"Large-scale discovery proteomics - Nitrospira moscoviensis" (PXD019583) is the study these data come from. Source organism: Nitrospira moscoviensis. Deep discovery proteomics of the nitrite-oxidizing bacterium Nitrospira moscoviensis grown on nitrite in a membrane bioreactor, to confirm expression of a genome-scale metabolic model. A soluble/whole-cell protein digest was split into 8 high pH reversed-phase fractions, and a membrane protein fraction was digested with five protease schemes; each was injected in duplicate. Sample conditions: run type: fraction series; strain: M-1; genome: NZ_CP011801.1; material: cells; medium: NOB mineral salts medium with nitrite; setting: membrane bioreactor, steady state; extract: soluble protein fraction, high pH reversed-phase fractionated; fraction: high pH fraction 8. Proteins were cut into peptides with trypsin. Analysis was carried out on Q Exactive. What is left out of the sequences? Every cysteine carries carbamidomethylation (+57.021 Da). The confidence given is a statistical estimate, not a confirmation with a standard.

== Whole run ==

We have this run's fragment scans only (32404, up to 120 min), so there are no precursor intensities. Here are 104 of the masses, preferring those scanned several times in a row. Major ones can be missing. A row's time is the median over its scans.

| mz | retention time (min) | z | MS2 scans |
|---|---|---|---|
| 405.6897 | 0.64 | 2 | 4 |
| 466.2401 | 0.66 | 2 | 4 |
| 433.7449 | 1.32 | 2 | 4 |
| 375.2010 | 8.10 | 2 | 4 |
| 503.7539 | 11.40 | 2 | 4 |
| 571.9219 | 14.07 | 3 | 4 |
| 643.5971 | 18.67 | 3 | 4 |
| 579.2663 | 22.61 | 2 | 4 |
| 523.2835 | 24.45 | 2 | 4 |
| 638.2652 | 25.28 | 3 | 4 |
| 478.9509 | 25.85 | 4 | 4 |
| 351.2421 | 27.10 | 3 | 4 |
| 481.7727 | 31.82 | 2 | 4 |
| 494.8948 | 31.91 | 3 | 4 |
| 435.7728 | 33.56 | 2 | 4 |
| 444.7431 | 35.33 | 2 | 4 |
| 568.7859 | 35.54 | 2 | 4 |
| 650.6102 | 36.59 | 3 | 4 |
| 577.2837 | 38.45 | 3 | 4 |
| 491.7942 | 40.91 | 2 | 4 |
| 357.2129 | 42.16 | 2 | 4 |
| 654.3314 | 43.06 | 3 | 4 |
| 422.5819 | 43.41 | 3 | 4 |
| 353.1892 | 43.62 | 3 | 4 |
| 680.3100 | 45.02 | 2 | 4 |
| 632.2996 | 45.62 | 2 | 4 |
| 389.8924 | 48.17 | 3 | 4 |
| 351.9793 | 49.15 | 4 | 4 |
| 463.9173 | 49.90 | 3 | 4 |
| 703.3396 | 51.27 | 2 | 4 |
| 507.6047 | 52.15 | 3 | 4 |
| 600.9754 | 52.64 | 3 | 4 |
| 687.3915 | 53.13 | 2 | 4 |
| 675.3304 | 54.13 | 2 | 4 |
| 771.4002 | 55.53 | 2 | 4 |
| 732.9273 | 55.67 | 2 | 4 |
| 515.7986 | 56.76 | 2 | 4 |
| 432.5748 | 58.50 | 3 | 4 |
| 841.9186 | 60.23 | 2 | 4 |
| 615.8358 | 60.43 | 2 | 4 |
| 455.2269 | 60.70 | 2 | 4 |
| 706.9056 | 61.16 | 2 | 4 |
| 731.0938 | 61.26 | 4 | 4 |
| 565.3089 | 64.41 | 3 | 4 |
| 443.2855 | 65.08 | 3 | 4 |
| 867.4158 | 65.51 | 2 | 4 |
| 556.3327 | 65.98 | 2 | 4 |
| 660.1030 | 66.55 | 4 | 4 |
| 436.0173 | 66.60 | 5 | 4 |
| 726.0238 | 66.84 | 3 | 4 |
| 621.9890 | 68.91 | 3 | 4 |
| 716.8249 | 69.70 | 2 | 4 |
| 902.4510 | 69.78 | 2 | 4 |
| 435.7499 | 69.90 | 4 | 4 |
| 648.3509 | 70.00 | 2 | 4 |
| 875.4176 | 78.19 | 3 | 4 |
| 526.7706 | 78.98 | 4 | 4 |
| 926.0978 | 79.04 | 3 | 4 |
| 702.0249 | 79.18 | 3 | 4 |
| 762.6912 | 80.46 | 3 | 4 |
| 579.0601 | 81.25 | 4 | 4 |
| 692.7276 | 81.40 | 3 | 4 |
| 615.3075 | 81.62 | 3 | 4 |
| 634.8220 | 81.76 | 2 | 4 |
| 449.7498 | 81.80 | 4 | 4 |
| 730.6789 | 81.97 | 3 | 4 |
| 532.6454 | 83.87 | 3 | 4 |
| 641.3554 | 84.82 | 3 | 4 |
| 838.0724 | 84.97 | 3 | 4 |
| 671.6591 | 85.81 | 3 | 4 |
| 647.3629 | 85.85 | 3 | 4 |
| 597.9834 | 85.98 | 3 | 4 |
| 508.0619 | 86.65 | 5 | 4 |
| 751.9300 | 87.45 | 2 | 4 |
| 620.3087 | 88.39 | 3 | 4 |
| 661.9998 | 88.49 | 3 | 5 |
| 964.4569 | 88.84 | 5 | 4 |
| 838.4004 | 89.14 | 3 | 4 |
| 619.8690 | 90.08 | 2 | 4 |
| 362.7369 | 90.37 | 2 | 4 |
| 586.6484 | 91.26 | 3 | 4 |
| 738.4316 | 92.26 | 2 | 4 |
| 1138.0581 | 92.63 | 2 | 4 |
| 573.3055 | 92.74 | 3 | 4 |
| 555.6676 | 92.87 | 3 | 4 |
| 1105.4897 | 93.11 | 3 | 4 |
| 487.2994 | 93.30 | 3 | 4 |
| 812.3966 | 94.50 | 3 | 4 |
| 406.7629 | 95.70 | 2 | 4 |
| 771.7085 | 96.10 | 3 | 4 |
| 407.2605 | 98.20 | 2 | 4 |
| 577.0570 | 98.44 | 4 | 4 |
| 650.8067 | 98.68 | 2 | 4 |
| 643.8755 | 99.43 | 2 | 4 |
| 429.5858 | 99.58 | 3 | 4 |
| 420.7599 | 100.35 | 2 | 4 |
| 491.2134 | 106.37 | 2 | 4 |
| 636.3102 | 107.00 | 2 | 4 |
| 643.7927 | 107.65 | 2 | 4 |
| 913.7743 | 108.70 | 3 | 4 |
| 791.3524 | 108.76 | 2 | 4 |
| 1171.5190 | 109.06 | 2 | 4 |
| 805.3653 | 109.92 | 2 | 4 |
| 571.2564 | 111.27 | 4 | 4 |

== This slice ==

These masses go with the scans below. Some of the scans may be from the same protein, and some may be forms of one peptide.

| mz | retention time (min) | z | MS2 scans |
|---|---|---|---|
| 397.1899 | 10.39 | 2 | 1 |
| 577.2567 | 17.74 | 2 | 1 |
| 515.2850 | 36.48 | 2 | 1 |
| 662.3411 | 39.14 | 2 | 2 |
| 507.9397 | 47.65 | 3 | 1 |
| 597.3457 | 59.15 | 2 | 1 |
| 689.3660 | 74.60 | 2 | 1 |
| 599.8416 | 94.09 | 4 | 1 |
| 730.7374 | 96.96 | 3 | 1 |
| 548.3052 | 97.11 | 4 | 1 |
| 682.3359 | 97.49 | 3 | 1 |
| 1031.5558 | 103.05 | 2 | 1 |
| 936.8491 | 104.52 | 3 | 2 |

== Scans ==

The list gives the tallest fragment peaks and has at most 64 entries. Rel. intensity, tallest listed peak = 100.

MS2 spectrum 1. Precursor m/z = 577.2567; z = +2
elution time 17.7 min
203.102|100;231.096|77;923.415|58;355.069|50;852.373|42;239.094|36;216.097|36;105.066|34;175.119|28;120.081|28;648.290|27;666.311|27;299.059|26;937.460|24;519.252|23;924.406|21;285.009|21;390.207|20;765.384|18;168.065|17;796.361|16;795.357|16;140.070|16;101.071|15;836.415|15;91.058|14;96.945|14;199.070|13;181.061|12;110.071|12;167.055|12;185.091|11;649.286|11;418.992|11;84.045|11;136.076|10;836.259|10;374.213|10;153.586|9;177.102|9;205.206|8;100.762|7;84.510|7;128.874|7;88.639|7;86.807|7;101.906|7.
First choice: TEAGFEESQR, 99%
Protein: DNA-directed RNA polymerase subunit alpha (rpoA, A0A0K2G9L2)
Labelled peaks:
immonium E-H2O 84.05
immonium Q 101.07
immonium F 120.08
y1 175.12
a2 203.10
internal SQ 216.10
b2 231.10
y3 390.21
y4 519.25
y5 648.29
y6 795.36
y6 isotope 796.36
y7 852.37
y8 923.42

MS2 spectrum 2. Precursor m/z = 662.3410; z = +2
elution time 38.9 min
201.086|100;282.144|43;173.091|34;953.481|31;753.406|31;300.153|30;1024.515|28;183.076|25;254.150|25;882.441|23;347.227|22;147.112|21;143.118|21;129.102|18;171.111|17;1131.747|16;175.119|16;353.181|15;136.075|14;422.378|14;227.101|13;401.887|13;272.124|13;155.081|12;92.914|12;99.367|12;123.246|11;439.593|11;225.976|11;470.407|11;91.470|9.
First choice: EAVAAESYGVTVK, 99%
Protein: Putative Sugar nucleotidyltransferase (NITMOv2_0604, A0A0K2G7Y4)
Labelled peaks:
y1-H2O 129.10
immonium Y 136.08
internal AV-CO 143.12
y1 147.11
internal AV 171.11
a2 173.09
b2-H2O 183.08
b2 201.09
b3-H2O 282.14
b3 300.15
y3 347.23
b4-H2O 353.18
y7 753.41
y8 882.44
y9 953.48
y10 1024.52

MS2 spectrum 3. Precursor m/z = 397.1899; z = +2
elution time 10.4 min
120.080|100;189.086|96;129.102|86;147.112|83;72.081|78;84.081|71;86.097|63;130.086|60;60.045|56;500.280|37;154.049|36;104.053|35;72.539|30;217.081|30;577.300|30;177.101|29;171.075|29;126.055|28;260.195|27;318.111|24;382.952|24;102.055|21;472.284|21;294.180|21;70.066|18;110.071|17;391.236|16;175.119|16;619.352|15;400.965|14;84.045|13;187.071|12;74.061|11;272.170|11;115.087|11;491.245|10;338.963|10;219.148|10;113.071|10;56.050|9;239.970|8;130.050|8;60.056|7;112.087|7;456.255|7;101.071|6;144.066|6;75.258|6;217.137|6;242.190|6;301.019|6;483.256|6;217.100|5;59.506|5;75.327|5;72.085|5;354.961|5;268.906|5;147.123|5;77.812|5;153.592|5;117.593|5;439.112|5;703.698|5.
First choice: SEGEMLK, 90%
Protein: DNA-directed RNA polymerase subunit alpha (rpoA, A0A0K2G9L2)
Labelled peaks:
a1 60.05
immonium E-H2O 84.05
immonium K-NH3 84.08
immonium L/I 86.10
immonium E 102.06
immonium M 104.05
y1-H2O 129.10
y1-NH3 130.09
y1 147.11
a2 189.09
b2 217.08
y2 260.20
internal GEM 318.11
y3 391.24
y5 577.30

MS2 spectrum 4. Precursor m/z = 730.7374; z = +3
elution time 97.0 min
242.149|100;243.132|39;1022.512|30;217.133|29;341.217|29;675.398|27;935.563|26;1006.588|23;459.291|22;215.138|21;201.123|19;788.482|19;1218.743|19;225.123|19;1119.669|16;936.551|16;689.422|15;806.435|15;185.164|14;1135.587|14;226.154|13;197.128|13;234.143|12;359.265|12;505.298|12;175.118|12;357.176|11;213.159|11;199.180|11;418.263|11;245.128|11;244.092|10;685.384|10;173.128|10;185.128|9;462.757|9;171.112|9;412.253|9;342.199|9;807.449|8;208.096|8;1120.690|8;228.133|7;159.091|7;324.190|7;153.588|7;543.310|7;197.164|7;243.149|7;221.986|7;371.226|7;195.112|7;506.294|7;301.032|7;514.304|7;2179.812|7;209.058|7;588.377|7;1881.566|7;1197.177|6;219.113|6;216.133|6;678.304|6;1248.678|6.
First choice: KSLNEIKEILSEMGLSLGTK, 90%
Protein: DNA-directed RNA polymerase subunit alpha (rpoA, A0A0K2G9L2)
Labelled peaks:
y4-NH3++ 201.12
b2 216.13
y4 418.26
b8-H2O++ 462.76
y5 505.30
y7 675.40
b6 685.38
y8 806.44
y10 1022.51
y11 1135.59
y12 1248.68
Likely co-fragmented peptide: LQVLAFVTTQLVK, 2+, precursor 730.45. Ions: b2 242.15, b3 341.22, y3 359.27, y7 788.48, y9 1006.59, y10 1119.67, y11 1218.74

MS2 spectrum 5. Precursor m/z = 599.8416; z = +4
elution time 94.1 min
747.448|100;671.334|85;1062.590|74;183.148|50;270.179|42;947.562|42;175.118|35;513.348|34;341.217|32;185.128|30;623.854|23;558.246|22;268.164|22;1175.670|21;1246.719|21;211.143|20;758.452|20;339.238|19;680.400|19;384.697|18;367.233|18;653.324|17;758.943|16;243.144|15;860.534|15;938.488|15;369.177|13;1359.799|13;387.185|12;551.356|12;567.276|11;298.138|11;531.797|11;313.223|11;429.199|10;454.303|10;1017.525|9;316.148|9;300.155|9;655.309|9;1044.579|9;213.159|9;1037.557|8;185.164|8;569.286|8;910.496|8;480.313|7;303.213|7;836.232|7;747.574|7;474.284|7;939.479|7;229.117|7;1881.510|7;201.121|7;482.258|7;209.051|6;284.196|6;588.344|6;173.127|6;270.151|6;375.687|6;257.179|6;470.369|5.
First choice: NKEEGLPIGVIAIDSIFSPIKR, 99%
Protein: DNA-directed RNA polymerase subunit alpha (rpoA, A0A0K2G9L2)
Labelled peaks:
internal SI-CO 173.13
y1 175.12
internal LP-CO 183.15
internal IA 185.13
internal VI-CO 185.16
internal SI 201.12
internal LP 211.14
internal VI 213.16
internal ID 229.12
b2 243.14
y4++ 257.18
internal GLP 268.16
internal IGV 270.18
internal VIA 284.20
internal IDS-H2O 298.14
internal EGL 300.16
y2 303.21
internal IDS 316.15
internal PIK 339.24
internal GVIA 341.22
internal PIGV 367.23
internal KEE-H2O 369.18
b7-H2O++ 375.69
b7++ 384.70
internal KEE 387.19
internal EEGL 429.20
y8++ 474.28
internal PIGVI 480.31
y4 513.35
y9++ 531.80
internal PIGVIA 551.36
b5 558.25
y10++ 588.34
y11++ 623.85
b6-H2O 653.32
b6 671.33
y12++ 680.40
y6 747.45
y14++ 758.45
y7 860.53
a9 910.50
b9 938.49
y8 947.56
b10 1037.56
y9-H2O 1044.58
y9 1062.59
y10 1175.67
y11 1246.72
y12 1359.80

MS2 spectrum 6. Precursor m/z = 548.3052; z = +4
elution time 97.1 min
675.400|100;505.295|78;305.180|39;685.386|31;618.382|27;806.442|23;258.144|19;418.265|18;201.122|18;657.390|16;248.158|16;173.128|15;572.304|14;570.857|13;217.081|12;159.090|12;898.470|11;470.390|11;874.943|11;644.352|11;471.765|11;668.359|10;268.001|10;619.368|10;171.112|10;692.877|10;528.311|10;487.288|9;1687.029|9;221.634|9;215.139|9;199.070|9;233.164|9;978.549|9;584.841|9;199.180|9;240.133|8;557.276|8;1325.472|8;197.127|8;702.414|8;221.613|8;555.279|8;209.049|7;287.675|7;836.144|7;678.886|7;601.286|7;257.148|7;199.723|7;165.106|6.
Same neutral mass as scan 4, at another charge and at about the same time. Shared peaks include that scan's b6, y4, y5, y7 and y8.
First choice: KSLNEIKEILSEMGLSLGTK, 99%
Protein: DNA-directed RNA polymerase subunit alpha (rpoA, A0A0K2G9L2)
Labelled peaks:
internal GL 171.11
internal SE-H2O 199.07
y4-NH3++ 201.12
internal SE 217.08
internal KE-H2O 240.13
y2 248.16
internal KE 258.14
y3 305.18
y4 418.27
b8++ 471.77
y5-H2O 487.29
y5 505.30
b9++ 528.31
b5-NH3 555.28
b5 572.30
b10++ 584.84
y6 618.38
b11-H2O++ 619.37
y7-H2O 657.39
b6-NH3 668.36
y7 675.40
b6 685.39
b12++ 692.88
y8 806.44

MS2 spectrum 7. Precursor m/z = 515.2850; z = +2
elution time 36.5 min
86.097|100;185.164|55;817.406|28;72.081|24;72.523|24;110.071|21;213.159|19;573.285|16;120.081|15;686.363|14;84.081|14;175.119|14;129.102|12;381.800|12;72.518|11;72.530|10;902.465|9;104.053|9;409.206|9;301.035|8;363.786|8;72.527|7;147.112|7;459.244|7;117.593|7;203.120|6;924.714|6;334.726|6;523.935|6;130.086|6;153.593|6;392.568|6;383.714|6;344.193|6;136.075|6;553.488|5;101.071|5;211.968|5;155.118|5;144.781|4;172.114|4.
First choice: IVMLNHFR, 99%
Protein: Phosphatidylethanolamine N-methyltransferase (pmtA, A0A0K2G7A6)
Labelled peaks:
immonium V 72.08
immonium L/I 86.10
immonium M 104.05
immonium H 110.07
immonium F 120.08
y1 175.12
a2 185.16
b2 213.16
b3 344.19
y6++ 409.21
y3 459.24
y4 573.29
y5 686.36
y6 817.41

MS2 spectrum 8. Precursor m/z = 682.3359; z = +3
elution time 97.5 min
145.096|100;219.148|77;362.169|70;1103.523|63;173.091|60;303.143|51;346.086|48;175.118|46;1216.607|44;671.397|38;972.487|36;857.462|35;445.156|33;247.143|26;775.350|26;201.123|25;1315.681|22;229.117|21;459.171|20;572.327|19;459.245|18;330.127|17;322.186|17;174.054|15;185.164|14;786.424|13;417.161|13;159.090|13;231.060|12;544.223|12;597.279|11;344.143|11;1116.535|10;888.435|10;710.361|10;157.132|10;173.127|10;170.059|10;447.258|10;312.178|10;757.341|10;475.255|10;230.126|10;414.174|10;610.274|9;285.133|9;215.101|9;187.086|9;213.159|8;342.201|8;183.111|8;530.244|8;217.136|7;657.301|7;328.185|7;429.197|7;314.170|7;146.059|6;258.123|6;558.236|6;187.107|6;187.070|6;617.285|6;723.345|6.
First choice: TALDDDVVIMDADVLFHR, 99%
Protein: Putative Sugar nucleotidyltransferase (NITMOv2_0604, A0A0K2G7Y4)
Labelled peaks:
a2 145.10
b2 173.09
y1 175.12
y3++ 230.13
y2 312.18
internal DVV 314.17
internal DVL 328.19
internal DDV 330.13
internal LDD 344.14
internal DDD 346.09
internal DDVV 429.20
internal DDDV 445.16
internal LDDD 459.17
y3 459.25
internal DVLF 475.26
y4 572.33
y5 671.40
y6 786.42
y7 857.46
y8 972.49
y9 1103.52
y10 1216.61
y11 1315.68

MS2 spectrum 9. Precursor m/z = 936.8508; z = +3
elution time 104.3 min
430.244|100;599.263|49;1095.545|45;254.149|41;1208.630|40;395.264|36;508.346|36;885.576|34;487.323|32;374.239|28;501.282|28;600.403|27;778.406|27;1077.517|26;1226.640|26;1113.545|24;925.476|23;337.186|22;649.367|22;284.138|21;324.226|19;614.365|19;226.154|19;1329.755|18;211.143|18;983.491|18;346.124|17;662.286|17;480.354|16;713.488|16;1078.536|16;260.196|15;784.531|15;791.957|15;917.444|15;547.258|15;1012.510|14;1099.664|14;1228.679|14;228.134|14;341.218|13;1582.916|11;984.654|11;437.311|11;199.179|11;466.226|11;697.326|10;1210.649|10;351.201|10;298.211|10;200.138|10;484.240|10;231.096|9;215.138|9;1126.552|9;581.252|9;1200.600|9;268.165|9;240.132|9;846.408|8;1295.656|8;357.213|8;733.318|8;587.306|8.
First choice: IEGVLHEFSTIPGVTEDVTAIILNIK, 99%
Protein: DNA-directed RNA polymerase subunit alpha (rpoA, A0A0K2G9L2)
Labelled peaks:
a2 215.14
internal PGV 254.15
y2 260.20
internal IPG 268.17
internal AII 298.21
internal ILN 341.22
internal TED 346.12
y3-NH3 357.21
y3 374.24
internal PGVTE 484.24
y4 487.32
internal PGVTED 599.26
y5 600.40
b6 649.37
y6 713.49
b7 778.41
y7 784.53
y15++ 791.96
y8 885.58
b8 925.48
y9 984.65
b9 1012.51
b10-H2O 1095.55
y10 1099.66
b10 1113.55
b11-H2O 1208.63
b11 1226.64
y12 1329.76
y15 1582.92

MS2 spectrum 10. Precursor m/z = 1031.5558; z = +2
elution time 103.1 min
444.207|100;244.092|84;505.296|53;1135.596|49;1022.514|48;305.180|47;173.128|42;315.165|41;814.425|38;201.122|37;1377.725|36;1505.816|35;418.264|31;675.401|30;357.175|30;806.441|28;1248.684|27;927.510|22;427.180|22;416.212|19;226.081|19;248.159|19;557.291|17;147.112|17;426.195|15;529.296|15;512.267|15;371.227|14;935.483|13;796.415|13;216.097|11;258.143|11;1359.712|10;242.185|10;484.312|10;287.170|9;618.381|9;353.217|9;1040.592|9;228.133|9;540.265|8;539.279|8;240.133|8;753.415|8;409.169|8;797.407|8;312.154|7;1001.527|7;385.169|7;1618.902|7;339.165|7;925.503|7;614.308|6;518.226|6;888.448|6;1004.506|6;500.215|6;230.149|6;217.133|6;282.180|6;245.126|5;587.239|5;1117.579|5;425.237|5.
Against scan 4, this peptide measures about 128.09 Da lighter. Recurring here: that scan's y4, y5, y7, y8, y10, y11 and y12. Shifted by that mass: scan 4's b6 to 557.29 (b5 here).
First choice: SLNEIKEILSEMGLSLGTK, 99%
Protein: DNA-directed RNA polymerase subunit alpha (rpoA, A0A0K2G9L2)
Labelled peaks:
y1 147.11
a2 173.13
b2 201.12
internal NE-CO 216.10
internal NE-H2O 226.08
internal LN 228.13
y2-H2O 230.15
internal KE-H2O 240.13
internal IK 242.19
internal NE 244.09
y2 248.16
internal KE 258.14
a3 287.17
y3 305.18
b3 315.17
internal LNE-H2O 339.17
internal EIK-H2O 353.22
internal LNE 357.18
internal EIK 371.23
a4 416.21
y4 418.26
b4-H2O 426.20
b4-NH3 427.18
b4 444.21
internal IKEI 484.31
y5 505.30
a5 529.30
b5-H2O 539.28
b5-NH3 540.27
b5 557.29
y6 618.38
y7 675.40
y14++ 753.42
b7-H2O 796.42
b7-NH3 797.41
y8 806.44
b7 814.43
b8 927.51
y9 935.48
y10-H2O 1004.51
y10 1022.51
b9 1040.59
y11-H2O 1117.58
y11 1135.60
y12 1248.68
y13-H2O 1359.71
y13 1377.73
y14 1505.82
y15 1618.90

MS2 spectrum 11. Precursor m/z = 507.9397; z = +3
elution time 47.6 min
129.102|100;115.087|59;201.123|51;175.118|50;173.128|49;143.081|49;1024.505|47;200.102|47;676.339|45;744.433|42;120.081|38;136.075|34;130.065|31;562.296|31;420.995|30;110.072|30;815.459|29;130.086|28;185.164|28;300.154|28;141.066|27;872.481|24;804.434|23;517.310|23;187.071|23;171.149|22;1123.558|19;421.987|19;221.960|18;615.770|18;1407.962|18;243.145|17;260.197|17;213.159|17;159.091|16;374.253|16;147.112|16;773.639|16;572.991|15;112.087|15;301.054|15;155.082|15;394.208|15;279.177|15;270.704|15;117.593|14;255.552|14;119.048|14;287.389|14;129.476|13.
First choice: ADIVVGYKQEMIR, 99%
Protein: Putative Sugar nucleotidyltransferase (NITMOv2_0604, A0A0K2G7Y4)
Labelled peaks:
immonium R-NH3 112.09
immonium Y 136.08
y1 175.12
b2 187.07
b3 300.15
y6-NH3++ 394.21
y9++ 562.30
y5 676.34
y6 804.43
y8 1024.51

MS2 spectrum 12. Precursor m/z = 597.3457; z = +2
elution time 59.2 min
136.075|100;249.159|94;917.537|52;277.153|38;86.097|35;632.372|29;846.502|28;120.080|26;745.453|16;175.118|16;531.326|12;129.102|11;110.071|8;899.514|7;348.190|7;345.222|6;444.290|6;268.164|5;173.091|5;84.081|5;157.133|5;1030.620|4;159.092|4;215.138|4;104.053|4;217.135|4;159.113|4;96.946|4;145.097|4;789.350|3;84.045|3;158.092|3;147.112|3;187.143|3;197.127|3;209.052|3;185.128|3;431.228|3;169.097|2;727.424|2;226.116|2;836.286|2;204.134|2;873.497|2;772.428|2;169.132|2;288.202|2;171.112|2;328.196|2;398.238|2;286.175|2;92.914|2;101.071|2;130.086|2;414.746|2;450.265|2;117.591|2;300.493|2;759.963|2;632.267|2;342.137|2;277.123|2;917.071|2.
First choice: YLATLTSVGIR, 99%
Protein: Putative Sugar nucleotidyltransferase (NITMOv2_0604, A0A0K2G7Y4)
Labelled peaks:
immonium L/I 86.10
immonium Y 136.08
internal AT-CO 145.10
internal LA-CO 157.13
y1-NH3 158.09
internal GI 171.11
internal AT 173.09
y1 175.12
internal LA 185.13
internal TL-CO 187.14
internal TL-H2O 197.13
internal TL 215.14
a2 249.16
internal LAT-H2O 268.16
b2 277.15
internal LAT 286.18
y2 288.20
y3-NH3 328.20
y3 345.22
b3 348.19
y8-H2O++ 414.75
b4-H2O 431.23
y4 444.29
y9-H2O++ 450.27
y5 531.33
y6 632.37
y7 745.45
y8 846.50
y9 917.54
y10 1030.62

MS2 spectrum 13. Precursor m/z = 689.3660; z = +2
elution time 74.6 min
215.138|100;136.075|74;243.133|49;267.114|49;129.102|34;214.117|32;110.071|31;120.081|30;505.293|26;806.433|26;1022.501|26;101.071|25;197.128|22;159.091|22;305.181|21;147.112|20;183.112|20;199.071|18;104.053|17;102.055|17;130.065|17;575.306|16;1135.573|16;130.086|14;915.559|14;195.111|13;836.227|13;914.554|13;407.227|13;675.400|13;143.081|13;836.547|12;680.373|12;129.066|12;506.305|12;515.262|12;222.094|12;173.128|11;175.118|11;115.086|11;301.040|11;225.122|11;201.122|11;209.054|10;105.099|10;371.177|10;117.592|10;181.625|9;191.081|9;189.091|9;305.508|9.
Compared with scan 10, this peptide measures about 684.38 Da lighter. The peaks in common include that scan's y1, y3, y5, y7, y8 and y10. Shifted by that mass: that scan's b8 to 243.13 (b2 here).
First choice: EILSEMGLSLGTK, 99%
Protein: DNA-directed RNA polymerase subunit alpha (rpoA, A0A0K2G9L2)
Labelled peaks:
a1 102.06
immonium M 104.05
y1-H2O 129.10
y1-NH3 130.09
y1 147.11
a2 215.14
b2-H2O 225.12
b2 243.13
y3 305.18
y5 505.29
y7 675.40
y8 806.43
y10 1022.50

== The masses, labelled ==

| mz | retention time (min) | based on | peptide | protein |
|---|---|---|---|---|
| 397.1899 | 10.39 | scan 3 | SEGEMLK | rpoA |
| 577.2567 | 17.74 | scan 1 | TEAGFEESQR | rpoA |
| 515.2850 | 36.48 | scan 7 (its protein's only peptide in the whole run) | IVMLNHFR | pmtA (rests on one peptide) |
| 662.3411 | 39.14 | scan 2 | EAVAAESYGVTVK | Putative Sugar nucleotidyltransferase (A0A0K2G7Y4) |
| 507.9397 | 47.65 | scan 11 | ADIVVGYKQEMIR | Putative Sugar nucleotidyltransferase (A0A0K2G7Y4) |
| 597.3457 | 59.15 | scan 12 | YLATLTSVGIR | Putative Sugar nucleotidyltransferase (A0A0K2G7Y4) |
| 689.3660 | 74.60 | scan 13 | EILSEMGLSLGTK | rpoA |
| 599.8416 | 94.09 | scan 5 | NKEEGLPIGVIAIDSIFSPIKR | rpoA |
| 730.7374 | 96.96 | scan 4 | KSLNEIKEILSEMGLSLGTK | rpoA |
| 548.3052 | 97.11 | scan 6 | KSLNEIKEILSEMGLSLGTK | rpoA |
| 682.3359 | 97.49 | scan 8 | TALDDDVVIMDADVLFHR | Putative Sugar nucleotidyltransferase (A0A0K2G7Y4) |
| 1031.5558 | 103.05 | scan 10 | SLNEIKEILSEMGLSLGTK | rpoA |
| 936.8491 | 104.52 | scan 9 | IEGVLHEFSTIPGVTEDVTAIILNIK | rpoA |

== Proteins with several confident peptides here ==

- Scans 1, 3, 4, 5, 6, 9, 10 and 13: 7 peptides of DNA-directed RNA polymerase subunit alpha (rpoA, A0A0K2G9L2). These scans cover residues 63-88, 159-180, 240-249, 287-293 and 300-319 of its 332 residues.
- Scans 2, 8, 11 and 12: 4 peptides of Putative Sugar nucleotidyltransferase (NITMOv2_0604, A0A0K2G7Y4). These scans cover residues 37-47, 49-74 and 94-111 of its 239 residues.